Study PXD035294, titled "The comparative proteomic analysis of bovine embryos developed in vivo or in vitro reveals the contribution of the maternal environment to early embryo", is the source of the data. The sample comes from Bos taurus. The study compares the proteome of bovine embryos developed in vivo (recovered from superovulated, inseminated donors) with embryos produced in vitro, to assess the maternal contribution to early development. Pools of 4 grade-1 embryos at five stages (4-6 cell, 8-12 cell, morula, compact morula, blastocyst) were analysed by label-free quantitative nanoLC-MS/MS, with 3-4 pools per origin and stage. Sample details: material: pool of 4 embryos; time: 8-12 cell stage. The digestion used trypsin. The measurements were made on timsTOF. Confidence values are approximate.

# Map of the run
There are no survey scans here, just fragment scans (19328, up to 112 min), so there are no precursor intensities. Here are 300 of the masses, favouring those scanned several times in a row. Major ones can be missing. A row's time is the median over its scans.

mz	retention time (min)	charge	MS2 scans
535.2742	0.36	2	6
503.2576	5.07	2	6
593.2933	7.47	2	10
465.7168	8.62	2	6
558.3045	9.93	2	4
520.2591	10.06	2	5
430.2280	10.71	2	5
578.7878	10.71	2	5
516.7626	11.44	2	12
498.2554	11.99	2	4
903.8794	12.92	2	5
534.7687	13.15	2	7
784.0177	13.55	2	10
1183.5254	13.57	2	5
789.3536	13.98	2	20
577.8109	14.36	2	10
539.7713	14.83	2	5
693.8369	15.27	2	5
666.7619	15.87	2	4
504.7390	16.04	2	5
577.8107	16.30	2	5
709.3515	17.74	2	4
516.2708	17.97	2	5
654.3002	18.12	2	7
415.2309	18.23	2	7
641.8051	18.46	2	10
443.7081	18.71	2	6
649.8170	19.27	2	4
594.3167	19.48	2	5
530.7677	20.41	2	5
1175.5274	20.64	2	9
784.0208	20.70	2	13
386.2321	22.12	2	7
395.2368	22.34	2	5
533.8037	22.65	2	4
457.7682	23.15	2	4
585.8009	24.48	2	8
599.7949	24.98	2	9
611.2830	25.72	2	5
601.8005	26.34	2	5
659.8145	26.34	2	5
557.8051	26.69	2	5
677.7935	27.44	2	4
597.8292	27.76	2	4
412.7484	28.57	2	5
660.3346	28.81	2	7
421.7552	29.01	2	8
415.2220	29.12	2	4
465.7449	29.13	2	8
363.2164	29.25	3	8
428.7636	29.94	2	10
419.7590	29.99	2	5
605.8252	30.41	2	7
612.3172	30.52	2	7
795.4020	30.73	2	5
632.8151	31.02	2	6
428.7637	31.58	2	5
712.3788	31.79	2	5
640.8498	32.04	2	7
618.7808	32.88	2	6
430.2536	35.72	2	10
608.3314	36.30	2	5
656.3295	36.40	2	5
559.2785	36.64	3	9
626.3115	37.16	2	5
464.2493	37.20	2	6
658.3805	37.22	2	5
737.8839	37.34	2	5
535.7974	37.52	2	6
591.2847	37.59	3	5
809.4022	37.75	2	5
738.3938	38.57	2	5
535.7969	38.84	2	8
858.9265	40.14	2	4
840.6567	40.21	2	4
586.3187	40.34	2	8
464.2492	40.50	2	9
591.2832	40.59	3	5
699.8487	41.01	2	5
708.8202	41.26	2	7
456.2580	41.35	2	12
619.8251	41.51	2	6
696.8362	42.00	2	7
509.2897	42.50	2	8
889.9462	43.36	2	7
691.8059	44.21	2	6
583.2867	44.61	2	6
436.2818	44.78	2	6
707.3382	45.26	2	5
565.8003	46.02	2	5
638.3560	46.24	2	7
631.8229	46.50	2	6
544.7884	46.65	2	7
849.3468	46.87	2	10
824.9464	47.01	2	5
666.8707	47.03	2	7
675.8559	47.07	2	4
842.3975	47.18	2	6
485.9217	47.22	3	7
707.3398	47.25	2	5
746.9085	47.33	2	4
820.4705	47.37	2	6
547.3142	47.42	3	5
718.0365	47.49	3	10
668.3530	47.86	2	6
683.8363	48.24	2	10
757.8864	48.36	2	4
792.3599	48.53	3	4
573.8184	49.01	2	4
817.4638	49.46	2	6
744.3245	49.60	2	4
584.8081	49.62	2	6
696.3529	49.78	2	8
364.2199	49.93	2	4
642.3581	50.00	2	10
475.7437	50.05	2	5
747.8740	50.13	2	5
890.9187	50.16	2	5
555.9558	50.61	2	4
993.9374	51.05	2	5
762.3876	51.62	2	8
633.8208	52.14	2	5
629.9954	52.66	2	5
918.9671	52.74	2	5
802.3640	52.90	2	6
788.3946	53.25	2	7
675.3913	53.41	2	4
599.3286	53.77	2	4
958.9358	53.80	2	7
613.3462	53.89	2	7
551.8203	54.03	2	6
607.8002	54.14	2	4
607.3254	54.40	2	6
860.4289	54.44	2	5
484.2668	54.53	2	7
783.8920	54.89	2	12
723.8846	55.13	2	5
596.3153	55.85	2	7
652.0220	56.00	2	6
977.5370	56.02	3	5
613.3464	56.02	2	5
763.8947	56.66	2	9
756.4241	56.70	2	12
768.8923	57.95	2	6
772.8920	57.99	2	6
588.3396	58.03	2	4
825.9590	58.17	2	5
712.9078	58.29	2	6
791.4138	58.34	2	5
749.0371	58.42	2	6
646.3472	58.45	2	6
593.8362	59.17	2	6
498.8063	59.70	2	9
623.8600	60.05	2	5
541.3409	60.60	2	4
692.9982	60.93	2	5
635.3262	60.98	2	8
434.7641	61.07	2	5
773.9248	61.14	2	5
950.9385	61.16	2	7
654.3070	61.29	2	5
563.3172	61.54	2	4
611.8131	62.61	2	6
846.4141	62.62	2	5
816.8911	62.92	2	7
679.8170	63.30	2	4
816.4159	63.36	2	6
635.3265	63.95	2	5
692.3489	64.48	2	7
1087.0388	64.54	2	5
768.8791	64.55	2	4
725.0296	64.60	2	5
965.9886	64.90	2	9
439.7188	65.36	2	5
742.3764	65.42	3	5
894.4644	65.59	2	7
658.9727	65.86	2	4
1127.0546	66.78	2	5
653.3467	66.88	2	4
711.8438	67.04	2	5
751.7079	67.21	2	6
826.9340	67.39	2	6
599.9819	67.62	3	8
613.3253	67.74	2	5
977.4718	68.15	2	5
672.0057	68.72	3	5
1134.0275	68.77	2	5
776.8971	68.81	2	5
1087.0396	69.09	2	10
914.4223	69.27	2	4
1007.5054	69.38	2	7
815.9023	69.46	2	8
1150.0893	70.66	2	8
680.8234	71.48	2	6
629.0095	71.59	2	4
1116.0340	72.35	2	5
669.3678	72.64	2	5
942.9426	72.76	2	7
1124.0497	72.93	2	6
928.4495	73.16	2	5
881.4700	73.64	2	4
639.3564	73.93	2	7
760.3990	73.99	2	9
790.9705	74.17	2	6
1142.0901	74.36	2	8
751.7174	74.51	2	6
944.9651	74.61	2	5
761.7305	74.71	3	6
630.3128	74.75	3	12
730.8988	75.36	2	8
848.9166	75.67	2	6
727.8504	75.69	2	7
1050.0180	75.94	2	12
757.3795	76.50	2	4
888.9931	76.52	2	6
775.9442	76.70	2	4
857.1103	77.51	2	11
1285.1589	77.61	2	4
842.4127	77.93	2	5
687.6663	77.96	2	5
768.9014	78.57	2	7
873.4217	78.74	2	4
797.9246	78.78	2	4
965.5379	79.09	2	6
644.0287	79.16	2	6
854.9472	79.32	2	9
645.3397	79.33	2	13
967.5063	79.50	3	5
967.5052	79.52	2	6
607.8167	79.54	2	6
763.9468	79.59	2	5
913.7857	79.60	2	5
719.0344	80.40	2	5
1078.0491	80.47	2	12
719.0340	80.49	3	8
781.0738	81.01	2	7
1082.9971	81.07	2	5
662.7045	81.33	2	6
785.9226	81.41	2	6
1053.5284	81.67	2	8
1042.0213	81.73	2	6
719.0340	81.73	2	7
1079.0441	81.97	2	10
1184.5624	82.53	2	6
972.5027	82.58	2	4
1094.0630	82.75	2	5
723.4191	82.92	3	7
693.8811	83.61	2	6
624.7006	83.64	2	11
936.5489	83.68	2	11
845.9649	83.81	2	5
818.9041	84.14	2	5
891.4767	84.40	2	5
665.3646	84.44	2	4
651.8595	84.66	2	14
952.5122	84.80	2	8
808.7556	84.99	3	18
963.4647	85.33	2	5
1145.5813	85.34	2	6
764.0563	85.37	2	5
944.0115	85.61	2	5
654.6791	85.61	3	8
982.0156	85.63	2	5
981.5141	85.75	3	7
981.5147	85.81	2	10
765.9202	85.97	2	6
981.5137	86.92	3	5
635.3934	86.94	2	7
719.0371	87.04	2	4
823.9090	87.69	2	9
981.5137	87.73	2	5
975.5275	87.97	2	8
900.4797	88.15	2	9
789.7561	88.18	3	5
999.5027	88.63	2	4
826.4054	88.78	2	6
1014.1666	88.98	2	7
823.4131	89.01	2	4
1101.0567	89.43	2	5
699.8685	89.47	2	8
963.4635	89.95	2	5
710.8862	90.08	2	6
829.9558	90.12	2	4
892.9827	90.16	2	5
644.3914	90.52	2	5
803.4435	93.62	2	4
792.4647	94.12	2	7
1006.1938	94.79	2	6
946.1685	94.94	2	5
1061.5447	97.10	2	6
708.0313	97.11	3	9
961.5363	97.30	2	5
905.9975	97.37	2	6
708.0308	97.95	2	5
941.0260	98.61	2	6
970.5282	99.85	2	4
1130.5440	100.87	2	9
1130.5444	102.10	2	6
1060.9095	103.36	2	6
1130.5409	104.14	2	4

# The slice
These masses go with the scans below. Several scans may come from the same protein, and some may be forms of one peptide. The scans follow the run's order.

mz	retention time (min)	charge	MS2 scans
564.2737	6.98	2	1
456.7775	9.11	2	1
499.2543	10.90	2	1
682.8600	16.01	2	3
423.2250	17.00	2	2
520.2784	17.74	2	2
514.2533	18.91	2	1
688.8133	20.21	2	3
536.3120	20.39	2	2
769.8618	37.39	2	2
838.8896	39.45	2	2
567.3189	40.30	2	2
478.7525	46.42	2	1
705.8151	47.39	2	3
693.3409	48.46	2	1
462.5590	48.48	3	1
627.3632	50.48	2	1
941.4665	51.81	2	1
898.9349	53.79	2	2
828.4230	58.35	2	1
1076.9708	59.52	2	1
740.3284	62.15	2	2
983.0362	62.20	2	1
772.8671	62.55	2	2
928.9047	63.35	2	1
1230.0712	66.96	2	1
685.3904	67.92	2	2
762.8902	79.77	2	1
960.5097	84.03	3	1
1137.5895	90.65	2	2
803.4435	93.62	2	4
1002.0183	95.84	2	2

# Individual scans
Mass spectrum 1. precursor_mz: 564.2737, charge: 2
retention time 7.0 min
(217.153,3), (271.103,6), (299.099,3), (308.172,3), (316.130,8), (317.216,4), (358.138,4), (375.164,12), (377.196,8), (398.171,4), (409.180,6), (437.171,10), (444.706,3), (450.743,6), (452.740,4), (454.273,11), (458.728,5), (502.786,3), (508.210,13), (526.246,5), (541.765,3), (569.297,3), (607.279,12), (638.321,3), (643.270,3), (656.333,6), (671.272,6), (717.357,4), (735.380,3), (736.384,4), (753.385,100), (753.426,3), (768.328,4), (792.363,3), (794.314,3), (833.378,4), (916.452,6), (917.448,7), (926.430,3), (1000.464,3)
Fragment matches:
y3 +AVK	317.216
y4 +H	454.273
y5 +D	569.297
y6 +S	656.333
y7 +P	753.385
y7(2+)	377.196
y8 +Y	916.452
y8(2+)	458.728
b3 +NPY	375.164
y6-18	638.321
y7-18	735.380
b3-17	358.138
b7-17	794.314
internal-HAV	308.172
internal-PSDHA	508.210
internal-PSDHAV	607.279
y8 iso1	917.448
Sequence: NPYPSDHAVK
Conf.: confident
Source protein: Importin subunit alpha-8 (KPNA7, C1JZ66)

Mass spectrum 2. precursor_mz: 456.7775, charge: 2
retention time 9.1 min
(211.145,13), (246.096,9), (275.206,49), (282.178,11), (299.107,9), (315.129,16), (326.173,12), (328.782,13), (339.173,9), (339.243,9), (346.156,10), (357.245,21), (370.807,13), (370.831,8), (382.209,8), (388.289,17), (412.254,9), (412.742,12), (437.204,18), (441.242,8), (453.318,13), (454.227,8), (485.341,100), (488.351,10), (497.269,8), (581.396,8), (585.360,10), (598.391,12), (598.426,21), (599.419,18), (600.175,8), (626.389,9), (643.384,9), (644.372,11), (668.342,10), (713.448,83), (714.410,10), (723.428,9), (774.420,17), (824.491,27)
Fragment matches:
y2 +KK	275.206
y3 +L	388.289
y4 +P	485.341
y5 +L	598.426
y6 +D	713.448
b3 +AQD	315.129
y5-17	581.396
y7-17	824.491
y7-18(2+)	412.254
y7-17(2+)	412.742
internal-QDLP	454.227
Sequence: AQDLPLKK
Conf.: confident
Source protein: Extended synaptotagmin-1 (ESYT1, A0JN43)

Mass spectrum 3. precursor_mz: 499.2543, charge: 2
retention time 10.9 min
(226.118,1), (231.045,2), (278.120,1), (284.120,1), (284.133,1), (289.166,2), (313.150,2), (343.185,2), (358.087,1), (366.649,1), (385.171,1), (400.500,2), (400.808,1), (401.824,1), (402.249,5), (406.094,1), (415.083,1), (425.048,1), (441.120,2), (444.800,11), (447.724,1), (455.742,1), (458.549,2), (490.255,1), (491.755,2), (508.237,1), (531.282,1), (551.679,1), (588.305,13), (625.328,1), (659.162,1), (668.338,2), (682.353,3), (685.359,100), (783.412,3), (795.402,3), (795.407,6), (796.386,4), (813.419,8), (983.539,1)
Fragment matches:
y3 +GGR	289.166
y4 +L	402.249
y5 +E	531.282
y6 +G	588.305
y7 +P	685.359
y7(2+)	343.185
y8 +Q	813.419
y9(2+) +P	455.742
b3 +SPQ	313.150
y7-17	668.338
y8-18	795.407
y8-17	796.386
precursor-18(2+)	490.255
internal-PQ	226.118
Sequence: SPQPGELGGR
Conf.: confident
Source protein: Peptide-N(4)-(N-acetyl-beta-glucosaminyl)asparagine amidase (NGLY1, E1BKB2)

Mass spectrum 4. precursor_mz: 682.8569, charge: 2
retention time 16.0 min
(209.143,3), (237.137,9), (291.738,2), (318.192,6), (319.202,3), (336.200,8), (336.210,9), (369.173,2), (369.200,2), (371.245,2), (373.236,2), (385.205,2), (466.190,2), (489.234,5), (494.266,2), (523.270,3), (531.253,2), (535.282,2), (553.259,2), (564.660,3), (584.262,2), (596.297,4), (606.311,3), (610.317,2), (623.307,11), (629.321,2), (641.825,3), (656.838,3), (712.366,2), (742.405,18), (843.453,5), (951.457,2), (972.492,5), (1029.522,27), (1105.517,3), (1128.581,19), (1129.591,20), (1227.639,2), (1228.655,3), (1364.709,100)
Fragment matches:
y6	742.405
y7 +T	843.453
y8 +E	972.492
y9 +G	1029.522
y10 +V	1128.581
y11 +V	1227.639
b2 +HV	237.137
b3 +V	336.200
b6 +GET	623.307
b9(2+) +PQE	489.234
b10 +Q	1105.517
b10(2+)	553.259
b3-18	318.192
precursor	1364.709
internal-VVGE	385.205
internal-PQEQL	596.297
y10 iso1	1129.591
Sequence: HVVGETPQEQLK
Conf.: confident
Source protein: NLR family pyrin domain containing 8 (NLRP8, E1BL33)

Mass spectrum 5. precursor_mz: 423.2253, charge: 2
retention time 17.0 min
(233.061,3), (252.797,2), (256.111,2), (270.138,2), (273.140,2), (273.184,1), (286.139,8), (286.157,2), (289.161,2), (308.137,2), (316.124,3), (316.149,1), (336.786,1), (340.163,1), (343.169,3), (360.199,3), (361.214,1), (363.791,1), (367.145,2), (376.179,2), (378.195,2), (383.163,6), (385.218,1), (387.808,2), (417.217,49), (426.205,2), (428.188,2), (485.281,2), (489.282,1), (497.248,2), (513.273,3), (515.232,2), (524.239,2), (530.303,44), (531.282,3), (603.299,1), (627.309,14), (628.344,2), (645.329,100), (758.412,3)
Fragment matches:
y2 +NR	289.161
y3 +A	360.199
y4 +G	417.217
y5 +L	530.303
y6 +D	645.329
y7 +L	758.412
b3 +SLD	316.149
y3-17	343.169
y5-17	513.273
internal-DLG	286.139
Sequence: SLDLGANR
Conf.: confident
Source protein: NLR family pyrin domain containing 8 (NLRP8, E1BL33)

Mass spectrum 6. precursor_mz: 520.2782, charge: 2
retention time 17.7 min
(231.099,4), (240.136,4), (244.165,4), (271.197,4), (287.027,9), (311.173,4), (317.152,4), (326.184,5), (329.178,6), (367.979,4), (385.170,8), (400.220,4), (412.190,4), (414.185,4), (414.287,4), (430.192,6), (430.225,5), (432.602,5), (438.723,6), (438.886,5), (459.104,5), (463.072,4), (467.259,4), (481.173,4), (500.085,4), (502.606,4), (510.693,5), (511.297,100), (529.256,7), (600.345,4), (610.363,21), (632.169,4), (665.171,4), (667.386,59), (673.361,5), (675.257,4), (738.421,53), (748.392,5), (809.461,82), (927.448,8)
Fragment matches:
y5	511.297
y6 +V	610.363
y7 +G	667.386
y8 +A	738.421
y9 +A	809.461
b2 +TE	231.099
b5 +AAG	430.192
b6 +V	529.256
y3-17	326.184
Sequence: TEAAGVPAAPR
Conf.: confident
Source protein: Paralemmin 3 (PALM3, A0A3Q1LZW1)

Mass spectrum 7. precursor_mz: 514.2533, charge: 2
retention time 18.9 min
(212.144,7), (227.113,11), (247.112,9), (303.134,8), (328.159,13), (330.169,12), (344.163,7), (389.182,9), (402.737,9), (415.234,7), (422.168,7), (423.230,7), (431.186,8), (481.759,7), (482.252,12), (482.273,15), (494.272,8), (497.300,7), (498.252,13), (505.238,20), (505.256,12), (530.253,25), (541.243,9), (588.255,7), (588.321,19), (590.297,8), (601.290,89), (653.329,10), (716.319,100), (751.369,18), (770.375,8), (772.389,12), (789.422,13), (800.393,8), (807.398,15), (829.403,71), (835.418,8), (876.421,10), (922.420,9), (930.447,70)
Fragment matches:
y4	530.253
y5 +A	601.290
y6 +D	716.319
y7 +L	829.403
y8 +T	930.447
b5	498.252
Sequence: PTLDAPEER
Conf.: confident
Source protein: Importin subunit alpha-8 (KPNA7, C1JZ66)

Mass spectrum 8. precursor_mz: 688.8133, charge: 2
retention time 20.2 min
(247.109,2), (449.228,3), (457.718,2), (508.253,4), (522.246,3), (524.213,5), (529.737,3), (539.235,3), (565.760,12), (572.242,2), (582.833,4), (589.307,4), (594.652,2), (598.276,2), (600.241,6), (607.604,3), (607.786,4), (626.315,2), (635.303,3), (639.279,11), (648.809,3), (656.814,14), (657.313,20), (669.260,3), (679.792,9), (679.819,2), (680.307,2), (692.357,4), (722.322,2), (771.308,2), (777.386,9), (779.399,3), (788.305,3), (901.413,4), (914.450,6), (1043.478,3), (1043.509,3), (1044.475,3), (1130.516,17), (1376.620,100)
Fragment matches:
y4	589.307
y6 +ST	777.386
y7 +H	914.450
y8 +E	1043.478
y8(2+)	522.246
y9 +S	1130.516
y9(2+)	565.760
y10(2+) +M[Oxidation]	639.279
b2 +VM[Oxidation]	247.109
b5 +SEH	600.241
b8 +STL	901.413
b6-18	669.260
a5	572.242
precursor-64(2+)	656.814
precursor-17(2+)	680.307
precursor	1376.620
precursor-64(2+) iso1	657.313
y8 iso1	1044.475
Sequence: VM[Oxidation]SEHSTLWDR
Conf.: confident
Source protein: NLR family pyrin domain containing 8 (NLRP8, E1BL33)

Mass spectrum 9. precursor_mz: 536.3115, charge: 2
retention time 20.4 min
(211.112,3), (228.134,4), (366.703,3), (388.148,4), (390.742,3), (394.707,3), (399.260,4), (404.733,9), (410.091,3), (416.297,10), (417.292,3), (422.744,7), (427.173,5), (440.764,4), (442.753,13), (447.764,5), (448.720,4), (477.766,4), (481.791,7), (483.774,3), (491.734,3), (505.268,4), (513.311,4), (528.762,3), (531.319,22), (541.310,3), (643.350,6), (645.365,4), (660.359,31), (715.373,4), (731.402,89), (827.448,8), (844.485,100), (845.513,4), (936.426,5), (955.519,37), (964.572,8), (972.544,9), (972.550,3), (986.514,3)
Fragment matches:
y3 +LRK	416.297
y4 +D	531.319
y5 +E	660.359
y6 +A	731.402
y7 +L	844.485
y7(2+)	422.744
y8 +Q	972.550
b2 +VQ	228.134
y4-18	513.311
y5-17	643.350
y7-17	827.448
y8-17	955.519
y8-18(2+)	477.766
b2-17	211.112
Sequence: VQLAEDLRK
Conf.: confident
Source protein: a variant or close relative of Dynamin-like GTPase OPA1, mitochondrial (OPA1, A0A3Q1LJL3)

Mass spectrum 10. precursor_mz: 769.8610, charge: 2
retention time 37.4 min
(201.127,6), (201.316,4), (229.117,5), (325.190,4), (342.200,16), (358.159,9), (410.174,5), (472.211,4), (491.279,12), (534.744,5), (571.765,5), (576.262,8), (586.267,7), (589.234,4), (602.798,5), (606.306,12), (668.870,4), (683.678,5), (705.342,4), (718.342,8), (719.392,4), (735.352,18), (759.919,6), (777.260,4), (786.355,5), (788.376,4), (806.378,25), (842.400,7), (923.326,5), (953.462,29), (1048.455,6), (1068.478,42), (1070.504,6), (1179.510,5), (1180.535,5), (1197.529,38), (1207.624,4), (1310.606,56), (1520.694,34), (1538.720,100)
Fragment matches:
y4	491.279
y5 +D	606.306
y6 +E	735.352
y7 +A	806.378
y8 +F	953.462
y9 +D	1068.478
y9(2+)	534.744
y10 +E	1197.529
y11 +L	1310.606
y12(2+) +V	705.342
b2 +EV	229.117
b3 +L	342.200
b5 +ED	586.267
b9	1048.455
y7-18	788.376
y10-18	1179.510
b7-18	786.355
a2	201.127
precursor	1538.720
internal-LED	358.159
Sequence: EVLEDFAEDSEKK
Conf.: confident
Source protein: Dynamin-like GTPase OPA1, mitochondrial (OPA1, A0A3Q1LJL3)

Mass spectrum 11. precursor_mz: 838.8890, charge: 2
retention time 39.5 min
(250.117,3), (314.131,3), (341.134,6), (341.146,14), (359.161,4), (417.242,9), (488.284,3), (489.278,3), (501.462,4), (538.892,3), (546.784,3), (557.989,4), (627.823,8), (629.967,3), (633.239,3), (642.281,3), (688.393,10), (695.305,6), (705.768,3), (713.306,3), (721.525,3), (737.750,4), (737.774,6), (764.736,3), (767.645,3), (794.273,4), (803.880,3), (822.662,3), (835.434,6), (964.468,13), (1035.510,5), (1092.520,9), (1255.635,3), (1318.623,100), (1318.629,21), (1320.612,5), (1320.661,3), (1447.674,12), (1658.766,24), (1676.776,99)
Fragment matches:
y3 +LER	417.242
y4 +A	488.284
y6 +SL	688.393
y7 +M[Oxidation]	835.434
y8 +E	964.468
y9 +A	1035.510
y10 +G	1092.520
y12 +PE	1318.629
y13 +E	1447.674
b4	359.161
b7 +PEG	642.281
b8 +A	713.306
b4-18	341.146
b8-18	695.305
precursor	1676.776
Sequence: AGTEPEGAEM[Oxidation]SLALER
Conf.: confident
Source protein: Paralemmin 3 (PALM3, A0A3Q1LZW1)

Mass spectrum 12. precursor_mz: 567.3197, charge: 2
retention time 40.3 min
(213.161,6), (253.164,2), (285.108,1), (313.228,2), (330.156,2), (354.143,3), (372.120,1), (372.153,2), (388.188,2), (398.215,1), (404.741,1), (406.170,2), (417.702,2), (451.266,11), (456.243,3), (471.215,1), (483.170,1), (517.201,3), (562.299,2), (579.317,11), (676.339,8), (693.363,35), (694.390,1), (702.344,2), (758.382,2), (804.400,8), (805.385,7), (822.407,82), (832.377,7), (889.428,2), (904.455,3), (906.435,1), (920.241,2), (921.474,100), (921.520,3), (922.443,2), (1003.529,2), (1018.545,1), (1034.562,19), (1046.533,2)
Fragment matches:
y3 +YLR	451.266
y4 +Q	579.317
y5 +N	693.363
y6 +E	822.407
y7 +V	921.474
y8 +L	1034.562
b2 +VL	213.161
y4-17	562.299
y5-17	676.339
y6-18	804.400
y6-17	805.385
y7-17	904.455
internal-ENQ	372.153
internal-NQY	406.170
internal-LVEN	456.243
internal-VENQ	471.215
Sequence: VLVENQYLR
Conf.: confident
Source protein: NLR family pyrin domain containing 8 (NLRP8, E1BL33)

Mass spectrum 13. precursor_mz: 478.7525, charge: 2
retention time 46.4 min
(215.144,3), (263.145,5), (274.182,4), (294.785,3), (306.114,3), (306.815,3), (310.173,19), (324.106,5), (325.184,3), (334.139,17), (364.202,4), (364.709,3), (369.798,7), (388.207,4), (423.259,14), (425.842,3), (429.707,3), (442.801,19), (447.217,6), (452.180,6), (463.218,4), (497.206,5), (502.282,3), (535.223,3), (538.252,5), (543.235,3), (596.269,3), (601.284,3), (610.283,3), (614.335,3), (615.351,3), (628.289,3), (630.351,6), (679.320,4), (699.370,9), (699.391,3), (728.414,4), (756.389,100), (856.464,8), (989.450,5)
Fragment matches:
y2 +YK	310.173
y3 +L	423.259
y5 +FE	699.370
y6 +G	756.389
internal-GFE	334.139
Sequence: TVGFELYK
Conf.: fairly confident
Source protein: Cullin-1 (LOC112446327, A0AAA9TP30)

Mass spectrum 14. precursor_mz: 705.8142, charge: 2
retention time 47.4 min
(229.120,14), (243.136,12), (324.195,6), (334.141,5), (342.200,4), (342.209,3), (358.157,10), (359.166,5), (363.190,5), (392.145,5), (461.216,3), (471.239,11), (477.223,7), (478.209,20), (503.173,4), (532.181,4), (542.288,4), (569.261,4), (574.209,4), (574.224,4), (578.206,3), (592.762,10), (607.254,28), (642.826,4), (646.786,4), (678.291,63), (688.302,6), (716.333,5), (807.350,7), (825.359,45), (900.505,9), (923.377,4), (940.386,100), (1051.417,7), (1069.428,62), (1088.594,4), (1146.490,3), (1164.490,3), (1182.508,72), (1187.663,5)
Compared with scan 10, this peptide measures about 128.09 Da lighter. Shared peaks include that scan's b2 and b3. Shifted by that mass: scan 10's y4 to 363.190 (y3 here), y5 to 478.209 (y4 here), y6 to 607.254 (y5 here), y7 to 678.291 (y6 here), y8 to 825.359 (y7 here).
Fragment matches:
y3 +SEK	363.190
y4 +D	478.209
y5 +E	607.254
y6 +A	678.291
y7 +F	825.359
y8 +D	940.386
y9 +E	1069.428
y10 +L	1182.508
b2 +EV	229.120
b3 +L	342.200
b4 +E	471.239
y7-18	807.350
y9-18	1051.417
y10-18	1164.490
b3-18	324.195
internal-LED	358.157
internal-EDF	392.145
Sequence: EVLEDFAEDSEK
Conf.: confident
Source protein: Dynamin-like GTPase OPA1, mitochondrial (OPA1, A0A3Q1LJL3)

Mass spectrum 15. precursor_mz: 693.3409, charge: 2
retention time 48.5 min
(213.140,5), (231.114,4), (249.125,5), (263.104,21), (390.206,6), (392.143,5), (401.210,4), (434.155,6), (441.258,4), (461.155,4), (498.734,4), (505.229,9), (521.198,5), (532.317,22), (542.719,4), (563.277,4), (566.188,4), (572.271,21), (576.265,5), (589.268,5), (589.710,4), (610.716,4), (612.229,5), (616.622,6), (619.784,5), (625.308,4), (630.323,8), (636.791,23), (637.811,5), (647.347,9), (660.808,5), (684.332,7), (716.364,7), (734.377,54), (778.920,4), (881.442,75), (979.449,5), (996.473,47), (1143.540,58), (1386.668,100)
Fragment matches:
y5	532.317
y6 +D	647.347
y7 +S	734.377
y8 +F	881.442
y9 +D	996.473
y9(2+)	498.734
y10 +F	1143.540
y10(2+)	572.271
y11(2+) +E	636.791
b3 +LEF	390.206
b4 +D	505.229
y6-17	630.323
y7-18	716.364
y9-17	979.449
y10-18(2+)	563.277
precursor-18(2+)	684.332
internal-FD	263.104
internal-EFD	392.143
Sequence: LEFDFSDATGKR
Conf.: confident
Source protein: TACC3 protein (TACC3, A6QL93)

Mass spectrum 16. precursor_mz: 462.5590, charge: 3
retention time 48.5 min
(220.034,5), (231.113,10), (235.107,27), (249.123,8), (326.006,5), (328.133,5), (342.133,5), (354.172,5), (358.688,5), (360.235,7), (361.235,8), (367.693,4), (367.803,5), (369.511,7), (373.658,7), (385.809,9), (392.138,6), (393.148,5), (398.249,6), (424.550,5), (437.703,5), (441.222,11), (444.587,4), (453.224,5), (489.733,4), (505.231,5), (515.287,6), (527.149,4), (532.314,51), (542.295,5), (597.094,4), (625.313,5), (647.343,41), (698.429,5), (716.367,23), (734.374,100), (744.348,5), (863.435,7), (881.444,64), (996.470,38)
Same neutral mass as scan 15, in a different charge state and at about the same time. The peaks in common include scan 15's b4, y5, y6, y7, y8 and y9.
Fragment matches:
y3 +GKR	360.235
y5 +AT	532.314
y6 +D	647.343
y7 +S	734.374
y7(2+)	367.693
y8 +F	881.444
y8(2+)	441.222
y9 +D	996.470
b4	505.231
y5-17	515.287
y7-18	716.367
y7-18(2+)	358.688
y8-18	863.435
y9-18(2+)	489.733
internal-FS	235.107
Sequence: LEFDFSDATGKR
Conf.: confident
Source protein: TACC3 protein (TACC3, A6QL93)

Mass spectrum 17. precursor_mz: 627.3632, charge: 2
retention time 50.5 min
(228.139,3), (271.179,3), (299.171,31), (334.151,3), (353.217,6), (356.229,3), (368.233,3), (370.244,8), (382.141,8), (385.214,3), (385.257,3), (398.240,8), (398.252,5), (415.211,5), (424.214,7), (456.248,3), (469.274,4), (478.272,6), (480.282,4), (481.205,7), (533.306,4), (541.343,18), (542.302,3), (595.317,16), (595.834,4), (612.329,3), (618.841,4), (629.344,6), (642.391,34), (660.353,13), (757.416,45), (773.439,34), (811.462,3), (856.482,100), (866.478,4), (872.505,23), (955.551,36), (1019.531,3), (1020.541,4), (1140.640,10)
Fragment matches:
y3 +LPR	385.257
y5 +GV	541.343
y6 +T	642.391
y7 +D	757.416
y8 +V	856.482
y9 +V	955.551
y9(2+)	478.272
y10(2+) +Q	542.302
y11 +G	1140.640
b3 +IGQ	299.171
b4 +V	398.240
b6 +VD	612.329
y3-17	368.233
y9-18(2+)	469.274
y10-18(2+)	533.306
b5-17	480.282
b6-17	595.317
a3	271.179
a4	370.244
precursor-17(2+)	618.841
Sequence: IGQVVDTGVLPR
Conf.: confident
Source protein: Importin subunit alpha-8 (KPNA7, C1JZ66)

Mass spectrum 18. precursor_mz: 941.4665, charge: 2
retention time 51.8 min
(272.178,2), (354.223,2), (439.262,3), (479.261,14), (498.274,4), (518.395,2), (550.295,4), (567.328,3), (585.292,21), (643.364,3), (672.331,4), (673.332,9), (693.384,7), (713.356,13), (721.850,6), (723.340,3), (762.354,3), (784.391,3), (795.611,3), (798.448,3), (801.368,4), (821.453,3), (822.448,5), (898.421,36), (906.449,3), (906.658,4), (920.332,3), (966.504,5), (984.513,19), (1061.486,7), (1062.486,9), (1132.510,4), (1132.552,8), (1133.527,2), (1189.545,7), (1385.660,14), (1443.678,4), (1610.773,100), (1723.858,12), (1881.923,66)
Fragment matches:
y5	585.292
y6 +S	672.331
y7 +E	801.368
y8 +P	898.421
y9 +Y	1061.486
y10 +A	1132.510
y11 +G	1189.545
y13 +PV	1385.660
y14(2+) +G	721.850
y17 +LPA	1723.858
b8	693.384
b10 +GA	821.453
b11 +Y	984.513
b17	1610.773
b6-18	479.261
b11-18	966.504
precursor	1881.923
Sequence: ASLPAGPVGAYPESPSEPR
Conf.: confident
Source protein: Paralemmin 3 (PALM3, A0A3Q1LZW1)

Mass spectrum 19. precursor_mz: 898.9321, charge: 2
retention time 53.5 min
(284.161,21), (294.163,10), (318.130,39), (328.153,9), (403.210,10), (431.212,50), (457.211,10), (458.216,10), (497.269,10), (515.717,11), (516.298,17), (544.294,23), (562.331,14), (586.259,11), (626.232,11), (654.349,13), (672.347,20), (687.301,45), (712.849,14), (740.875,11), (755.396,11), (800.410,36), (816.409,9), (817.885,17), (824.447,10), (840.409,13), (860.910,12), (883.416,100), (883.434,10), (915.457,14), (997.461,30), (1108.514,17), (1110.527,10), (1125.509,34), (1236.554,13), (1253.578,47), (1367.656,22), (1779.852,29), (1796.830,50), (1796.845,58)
Fragment matches:
y3 +YM[Oxidation]K	457.211
y4 +E	586.259
y5 +T	687.301
y7 +PV	883.416
y8 +N	997.461
y9 +Q	1125.509
y10 +Q	1253.578
b3 +STE	318.130
b4 +L	431.212
b5 +L	544.294
b6 +Q	672.347
b7 +Q	800.410
y9-17	1108.514
y10-17	1236.554
b6-18	654.349
a5	516.298
Sequence: STELLQQNPVTEYM[Oxidation]K
Conf.: confident
Source protein: Cullin-1 (LOC112446327, A0AAA9TP30)

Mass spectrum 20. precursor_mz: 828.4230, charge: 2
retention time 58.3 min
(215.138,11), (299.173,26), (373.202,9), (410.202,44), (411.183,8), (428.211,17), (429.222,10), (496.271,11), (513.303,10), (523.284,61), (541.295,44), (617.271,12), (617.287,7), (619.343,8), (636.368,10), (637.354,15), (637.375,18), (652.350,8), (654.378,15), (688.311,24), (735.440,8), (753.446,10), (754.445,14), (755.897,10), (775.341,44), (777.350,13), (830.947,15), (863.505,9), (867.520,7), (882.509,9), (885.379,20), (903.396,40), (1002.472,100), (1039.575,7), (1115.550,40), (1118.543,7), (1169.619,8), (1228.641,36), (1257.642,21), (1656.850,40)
Fragment matches:
y3 +PEK	373.202
y5 +ED	617.271
y6 +A	688.311
y7 +S	775.341
y8 +Q	903.396
y9 +V	1002.472
y10 +I	1115.550
y11 +L	1228.641
b4	428.211
b5 +L	541.295
b6 +I	654.378
b7 +V	753.446
b10 +QSA	1039.575
b4-18	410.202
b4-17	411.183
b5-18	523.284
b6-18	636.368
b6-17	637.354
b7-18	735.440
a2	215.138
a5	513.303
Sequence: EIGQLIVQSAEDPEK
Conf.: confident
Source protein: DENN domain containing 10 (DENND10, A0ABI0NIS7)

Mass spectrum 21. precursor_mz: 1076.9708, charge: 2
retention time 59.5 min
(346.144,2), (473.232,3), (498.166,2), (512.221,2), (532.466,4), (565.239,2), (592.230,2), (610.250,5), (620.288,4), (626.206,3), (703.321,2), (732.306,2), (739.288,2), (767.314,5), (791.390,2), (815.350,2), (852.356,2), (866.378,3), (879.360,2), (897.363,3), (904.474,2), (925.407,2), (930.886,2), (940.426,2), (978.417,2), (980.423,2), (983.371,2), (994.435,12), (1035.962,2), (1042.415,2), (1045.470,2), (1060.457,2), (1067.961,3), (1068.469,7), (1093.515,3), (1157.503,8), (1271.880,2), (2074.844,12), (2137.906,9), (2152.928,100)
Fragment matches:
y5	620.288
y6 +M[Oxidation]	767.314
y7 +V	866.378
y8 +Q	994.435
y9 +Y	1157.503
b5	610.250
b6 +E	739.288
b8 +GT	897.363
y4-18	473.232
y6-64	703.321
b5-18	592.230
b8-18	879.360
b9-18	978.417
precursor-18(2+)	1067.961
precursor-17(2+)	1068.469
precursor	2152.928
Sequence: IM[Oxidation]DSFEGTVYQVM[Oxidation]EESQK
Conf.: fairly confident
Source protein: TACC3 protein (TACC3, A6QL93)

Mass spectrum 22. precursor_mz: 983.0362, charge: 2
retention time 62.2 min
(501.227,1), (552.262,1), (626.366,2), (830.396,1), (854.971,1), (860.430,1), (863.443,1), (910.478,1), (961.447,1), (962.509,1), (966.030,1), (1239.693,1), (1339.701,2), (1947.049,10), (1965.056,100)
Fragment matches:
y5	626.366
b11	1339.701
precursor	1965.056
Sequence: EKIDQLQEELLHTQLK
Conf.: tentative
Source protein: Dynamin-like GTPase OPA1, mitochondrial (OPA1, A0A3Q1LJL3), if the peptide is right

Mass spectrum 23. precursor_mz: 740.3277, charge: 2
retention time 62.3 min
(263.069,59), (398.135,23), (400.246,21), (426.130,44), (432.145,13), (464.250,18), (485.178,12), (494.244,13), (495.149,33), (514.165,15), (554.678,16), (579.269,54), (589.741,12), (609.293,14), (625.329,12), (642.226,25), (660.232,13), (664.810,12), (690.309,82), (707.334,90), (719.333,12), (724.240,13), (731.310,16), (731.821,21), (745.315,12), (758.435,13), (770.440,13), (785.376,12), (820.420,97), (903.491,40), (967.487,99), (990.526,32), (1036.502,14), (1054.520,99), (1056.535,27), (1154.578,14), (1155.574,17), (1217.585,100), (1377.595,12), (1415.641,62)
Fragment matches:
y4	464.250
y6 +QD	707.334
y7 +L	820.420
y8 +F	967.487
y9 +S	1054.520
y10 +Y	1217.585
y10(2+)	609.293
b2 +DM[Oxidation]	263.069
b3 +Y	426.130
b5 +SF	660.232
y6-17	690.309
y8-64	903.491
y9-64	990.526
y9-18	1036.502
b4-18	495.149
b5-18	642.226
a3	398.135
precursor-18(2+)	731.310
precursor-17(2+)	731.821
Sequence: DM[Oxidation]YSFLQDM[Oxidation]GLK
Conf.: confident
Source protein: Alpha-2-macroglobulin (A2M, Q7SIH1)

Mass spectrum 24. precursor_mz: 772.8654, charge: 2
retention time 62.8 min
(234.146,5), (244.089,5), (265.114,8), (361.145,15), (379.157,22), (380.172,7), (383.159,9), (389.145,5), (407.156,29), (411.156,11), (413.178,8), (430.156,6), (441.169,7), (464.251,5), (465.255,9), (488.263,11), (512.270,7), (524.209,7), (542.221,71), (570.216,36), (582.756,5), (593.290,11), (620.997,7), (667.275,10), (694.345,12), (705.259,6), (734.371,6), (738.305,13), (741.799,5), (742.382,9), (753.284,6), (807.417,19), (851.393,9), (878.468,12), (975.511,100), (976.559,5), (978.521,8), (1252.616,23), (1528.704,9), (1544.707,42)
Fragment matches:
y2 +SK	234.146
y4 +VM	464.251
y5 +E	593.290
y6 +T	694.345
y7 +L	807.417
y8 +A	878.468
y9 +P	975.511
y9(2+)	488.263
y12 +GGY	1252.616
b4	407.156
b5 +Y	570.216
b6 +P	667.275
b7 +A	738.305
b8 +L	851.393
b4-18	389.145
a2	265.114
a4	379.157
a5	542.221
internal-PALTE	512.270
Sequence: YEGGYPALTEVMSK
Conf.: confident
Source protein: Glioblastoma amplified sequence (NIPSNAP2, Q3SWX4)

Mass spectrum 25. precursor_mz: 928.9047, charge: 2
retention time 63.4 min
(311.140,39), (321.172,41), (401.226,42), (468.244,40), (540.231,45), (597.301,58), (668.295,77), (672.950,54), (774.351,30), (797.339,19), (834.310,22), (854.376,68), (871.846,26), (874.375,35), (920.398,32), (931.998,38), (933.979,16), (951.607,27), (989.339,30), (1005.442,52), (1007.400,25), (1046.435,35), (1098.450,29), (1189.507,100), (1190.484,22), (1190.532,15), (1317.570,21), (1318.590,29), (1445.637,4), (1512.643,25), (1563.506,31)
Fragment matches:
y3 +SSK	321.172
y4 +F	468.244
y9	1189.507
y10 +Q	1317.570
y11 +Q	1445.637
b2 +FY	311.140
b5 +TQQ	668.295
b6 +W	854.376
b8 +ED	1098.450
precursor-17(2+)	920.398
Sequence: FYTQQWEDYQFSSK
Conf.: confident
Source protein: Cullin-1 (LOC112446327, A0AAA9TP30)

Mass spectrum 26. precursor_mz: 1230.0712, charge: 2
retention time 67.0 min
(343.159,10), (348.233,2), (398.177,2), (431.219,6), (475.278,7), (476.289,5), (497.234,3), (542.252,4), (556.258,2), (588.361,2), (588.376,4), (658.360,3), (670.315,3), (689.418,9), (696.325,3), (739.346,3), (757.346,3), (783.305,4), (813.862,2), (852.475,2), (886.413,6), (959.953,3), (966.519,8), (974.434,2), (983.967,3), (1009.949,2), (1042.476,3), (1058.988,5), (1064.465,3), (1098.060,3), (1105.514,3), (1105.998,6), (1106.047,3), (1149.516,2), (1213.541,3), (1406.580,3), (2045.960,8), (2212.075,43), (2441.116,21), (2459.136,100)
Fragment matches:
y4	475.278
y5 +I	588.376
y6 +T	689.418
y7 +Y	852.475
y8 +N	966.519
y17	2045.960
y18(2+) +A	1058.988
b3 +DNL	343.159
b5 +AQ	542.252
b6 +Q	670.315
b7 +S	757.346
y19-18	2212.075
b7-18	739.346
b8-18	886.413
precursor	2459.136
Sequence: DNLAQQSFNM[Oxidation]EQANYTIQSLK
Conf.: confident
Source protein: Charged multivesicular body protein 5 (CHMP5, F1MZV2)

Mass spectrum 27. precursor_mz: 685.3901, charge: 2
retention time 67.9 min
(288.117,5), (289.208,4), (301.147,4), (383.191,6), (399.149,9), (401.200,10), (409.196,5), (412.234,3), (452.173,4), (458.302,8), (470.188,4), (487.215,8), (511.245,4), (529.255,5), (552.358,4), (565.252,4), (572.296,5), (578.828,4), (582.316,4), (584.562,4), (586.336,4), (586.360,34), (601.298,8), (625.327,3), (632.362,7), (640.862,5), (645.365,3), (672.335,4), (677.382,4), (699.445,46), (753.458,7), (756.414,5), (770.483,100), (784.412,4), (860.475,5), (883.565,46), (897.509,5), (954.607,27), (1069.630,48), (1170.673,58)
Fragment matches:
y4	458.302
y5 +Q	586.360
y6 +L	699.445
y7 +A	770.483
y8 +L	883.565
y9 +A	954.607
y10 +D	1069.630
y11 +T	1170.673
b3 +AQT	301.147
b5 +DA	487.215
b8 +LAL	784.412
y7-17	753.458
y12-18(2+)	640.862
b4-17	399.149
b5-17	470.188
a8	756.414
internal-TDA	288.117
internal-TDAL	401.200
Sequence: AQTDALALQAVLR
Conf.: confident
Source protein: TACC3 protein (TACC3, A6QL93)

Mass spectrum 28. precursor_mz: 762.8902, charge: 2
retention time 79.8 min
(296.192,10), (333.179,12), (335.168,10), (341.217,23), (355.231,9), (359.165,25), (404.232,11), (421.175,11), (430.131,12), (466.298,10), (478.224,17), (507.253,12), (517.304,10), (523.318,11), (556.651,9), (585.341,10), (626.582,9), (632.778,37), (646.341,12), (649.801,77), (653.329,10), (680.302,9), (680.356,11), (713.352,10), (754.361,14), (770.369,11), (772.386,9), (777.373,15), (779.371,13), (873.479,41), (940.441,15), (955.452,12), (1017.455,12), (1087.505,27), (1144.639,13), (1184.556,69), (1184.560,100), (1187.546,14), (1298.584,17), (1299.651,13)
Fragment matches:
y3 +ADK	333.179
y5 +IA	517.304
y6 +E	646.341
y7 +M	777.373
y8 +Y	940.441
y9 +F	1087.505
y10 +P	1184.560
y11 +N	1298.584
y11(2+)	649.801
b3 +ILN	341.217
b5 +PF	585.341
Sequence: ILNPFYMEIAADK
Conf.: confident
Source protein: CMP-N-acetylneuraminate-beta-galactosamide-alpha-2,3-sialyltransferase 4 (ST3GAL4, A0AAA9TT54)

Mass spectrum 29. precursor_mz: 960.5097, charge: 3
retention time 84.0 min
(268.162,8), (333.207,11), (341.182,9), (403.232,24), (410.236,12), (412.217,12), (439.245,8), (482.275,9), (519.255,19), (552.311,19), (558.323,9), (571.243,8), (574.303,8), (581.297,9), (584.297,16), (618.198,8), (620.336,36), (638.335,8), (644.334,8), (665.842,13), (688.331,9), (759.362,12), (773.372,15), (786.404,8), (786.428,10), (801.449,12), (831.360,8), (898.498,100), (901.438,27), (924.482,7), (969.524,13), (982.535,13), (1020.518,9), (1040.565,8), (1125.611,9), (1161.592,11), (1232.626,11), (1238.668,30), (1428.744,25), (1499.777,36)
Fragment matches:
y6	558.323
y9 +AAT	801.449
y10 +P	898.498
y11 +A	969.524
y12 +A	1040.565
y14 +PT	1238.668
b4	403.232
b8	773.372
b12	1161.592
b13 +A	1232.626
b15 +PV	1428.744
b16 +A	1499.777
internal-APV	268.162
internal-AAPT	341.182
internal-PVAAA	410.236
Sequence: AFLADPSAFVAAAPVAAAPTAAPAATTAAPAK
Conf.: fairly confident
Source protein: a variant or close relative of Large ribosomal subunit protein uL10 (RPLP0, Q95140)

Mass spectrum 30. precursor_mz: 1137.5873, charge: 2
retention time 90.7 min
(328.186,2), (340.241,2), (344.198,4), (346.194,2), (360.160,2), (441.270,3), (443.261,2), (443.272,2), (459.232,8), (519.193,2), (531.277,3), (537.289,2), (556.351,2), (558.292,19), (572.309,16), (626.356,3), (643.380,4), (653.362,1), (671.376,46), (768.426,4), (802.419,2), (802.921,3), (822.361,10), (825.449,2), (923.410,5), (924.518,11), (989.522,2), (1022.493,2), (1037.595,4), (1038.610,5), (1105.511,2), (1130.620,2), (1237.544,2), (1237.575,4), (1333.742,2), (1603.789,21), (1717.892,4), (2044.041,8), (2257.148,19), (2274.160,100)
Fragment matches:
y5	531.277
y8 +SGM[Oxidation]	822.361
y9 +T	923.410
y10 +V	1022.493
y12 +NT	1237.575
y16	1603.789
y20	2044.041
b3 +MVL	344.198
b4 +V	443.272
b5 +D	558.292
b6 +L	671.376
b7 +P	768.426
b8 +G	825.449
b9 +V	924.518
b10 +I	1037.595
y11-18	1105.511
b6-18	653.362
b13-18	1333.742
a6	643.380
precursor	2274.160
internal-LVD	328.186
internal-LVDL	441.270
Sequence: MVLVDLPGVINTVTSGM[Oxidation]APDTK
Conf.: confident
Source protein: Dynamin-like GTPase OPA1, mitochondrial (OPA1, A0A3Q1LJL3)

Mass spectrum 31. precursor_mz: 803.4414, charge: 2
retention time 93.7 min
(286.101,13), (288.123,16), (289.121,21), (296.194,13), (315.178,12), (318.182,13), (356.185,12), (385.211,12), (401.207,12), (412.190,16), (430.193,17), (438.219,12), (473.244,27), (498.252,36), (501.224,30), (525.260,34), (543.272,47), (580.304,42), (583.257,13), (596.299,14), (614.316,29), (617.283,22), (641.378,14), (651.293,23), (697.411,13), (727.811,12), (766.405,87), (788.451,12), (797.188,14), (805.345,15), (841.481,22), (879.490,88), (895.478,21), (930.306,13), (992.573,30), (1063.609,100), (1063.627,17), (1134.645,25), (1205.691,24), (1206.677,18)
Fragment matches:
y4	580.304
y6 +SV	766.405
y7 +L	879.490
y8 +L	992.573
y9 +A	1063.609
y10 +A	1134.645
y11 +A	1205.691
b3 +SAE	288.123
b4 +L	401.207
b6 +AA	543.272
b7 +A	614.316
b6-18	525.260
b7-18	596.299
Sequence: SAELAAALLSVYLER
Conf.: confident
Source protein: Extended synaptotagmin-1 (ESYT1, A0JN43)

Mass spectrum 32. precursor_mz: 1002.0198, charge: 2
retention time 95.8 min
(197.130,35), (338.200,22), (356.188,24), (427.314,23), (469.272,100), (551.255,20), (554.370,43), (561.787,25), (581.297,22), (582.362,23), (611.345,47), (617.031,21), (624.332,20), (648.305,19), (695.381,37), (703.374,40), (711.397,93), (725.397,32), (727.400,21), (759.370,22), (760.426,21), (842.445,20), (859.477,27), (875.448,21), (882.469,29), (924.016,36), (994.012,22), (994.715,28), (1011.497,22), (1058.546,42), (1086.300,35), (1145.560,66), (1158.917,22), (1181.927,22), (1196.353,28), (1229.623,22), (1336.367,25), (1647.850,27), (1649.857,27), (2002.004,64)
Fragment matches:
y5	611.345
y6 +N	725.397
y8 +FW	1058.546
y9 +S	1145.560
y13	1647.850
b3 +NQL	356.188
b4 +L	469.272
b5 +L	582.362
b6 +E	711.397
y12-17(2+)	759.370
Sequence: NQLLLEFSFWNEPIPR
Conf.: confident
Source protein: Glioblastoma amplified sequence (NIPSNAP2, Q3SWX4)

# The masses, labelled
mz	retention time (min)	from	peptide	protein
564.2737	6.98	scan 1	NPYPSDHAVK	KPNA7
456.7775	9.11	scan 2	AQDLPLKK	ESYT1
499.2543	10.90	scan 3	SPQPGELGGR	NGLY1
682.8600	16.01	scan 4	HVVGETPQEQLK	NLRP8
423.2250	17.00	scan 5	SLDLGANR	NLRP8
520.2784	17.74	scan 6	TEAAGVPAAPR	PALM3
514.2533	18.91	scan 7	PTLDAPEER	KPNA7
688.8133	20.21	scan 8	VM[Oxidation]SEHSTLWDR	NLRP8
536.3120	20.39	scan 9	VQLAEDLRK	a variant or close relative of OPA1
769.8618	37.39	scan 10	EVLEDFAEDSEKK	OPA1
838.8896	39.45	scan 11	AGTEPEGAEM[Oxidation]SLALER	PALM3
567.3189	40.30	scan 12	VLVENQYLR	NLRP8
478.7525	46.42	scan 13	TVGFELYK	Cullin-1 (A0AAA9TP30)
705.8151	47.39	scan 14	EVLEDFAEDSEK	OPA1
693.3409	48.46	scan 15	LEFDFSDATGKR	TACC3
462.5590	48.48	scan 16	LEFDFSDATGKR	TACC3
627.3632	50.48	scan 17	IGQVVDTGVLPR	KPNA7
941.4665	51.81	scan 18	ASLPAGPVGAYPESPSEPR	PALM3
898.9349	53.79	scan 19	STELLQQNPVTEYM[Oxidation]K	Cullin-1 (A0AAA9TP30)
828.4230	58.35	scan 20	EIGQLIVQSAEDPEK	DENND10
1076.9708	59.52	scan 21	IM[Oxidation]DSFEGTVYQVM[Oxidation]EESQK	TACC3
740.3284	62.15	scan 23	DM[Oxidation]YSFLQDM[Oxidation]GLK	A2M
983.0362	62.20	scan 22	EKIDQLQEELLHTQLK (uncertain)	OPA1, if the peptide is right
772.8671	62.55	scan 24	YEGGYPALTEVMSK	NIPSNAP2
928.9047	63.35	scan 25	FYTQQWEDYQFSSK	Cullin-1 (A0AAA9TP30)
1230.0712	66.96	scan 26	DNLAQQSFNM[Oxidation]EQANYTIQSLK	CHMP5
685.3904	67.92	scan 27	AQTDALALQAVLR	TACC3
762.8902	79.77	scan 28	ILNPFYMEIAADK	ST3GAL4
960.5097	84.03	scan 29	AFLADPSAFVAAAPVAAAPTAAPAATTAAPAK	a variant or close relative of RPLP0
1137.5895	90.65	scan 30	MVLVDLPGVINTVTSGM[Oxidation]APDTK	OPA1
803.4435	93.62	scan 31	SAELAAALLSVYLER	ESYT1
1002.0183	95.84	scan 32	NQLLLEFSFWNEPIPR	NIPSNAP2

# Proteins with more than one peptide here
- Scans 1, 7 and 17: 3 peptides of Importin subunit alpha-8 (KPNA7, C1JZ66). These scans cover residues 2-10, 228-237 and 273-284 of its 522 residues.
- Scans 2 and 31: 2 peptides of Extended synaptotagmin-1 (ESYT1, A0JN43). These scans cover residues 491-498 and 795-809 of its 1106 residues.
- Scans 4, 5, 8 and 12: 4 peptides of NLR family pyrin domain containing 8 (NLRP8, E1BL33). These scans cover residues 159-169, 443-454, 756-764 and 931-938 of its 1061 residues.
- Scans 6, 11 and 18: 3 peptides of Paralemmin 3 (PALM3, A0A3Q1LZW1). These scans cover residues 157-186 and 425-440 of its 762 residues.
- Scans 9, 10, 14 and 30: 4 peptides of Dynamin-like GTPase OPA1, mitochondrial (OPA1, A0A3Q1LJL3) or of its close relatives. Scan 22 may belong here too.
- Scans 13, 19 and 25: 3 peptides of Cullin-1 (LOC112446327, A0AAA9TP30). These scans cover residues 75-82, 110-123 and 239-253 of its 767 residues.
- Scans 15, 16, 21 and 27: 3 peptides of TACC3 protein (TACC3, A6QL93). These scans cover residues 305-316, 647-664 and 761-773 of its 810 residues.
- Scans 24 and 32: 2 peptides of Glioblastoma amplified sequence (NIPSNAP2, Q3SWX4). These scans cover residues 130-143 and 166-181 of its 286 residues.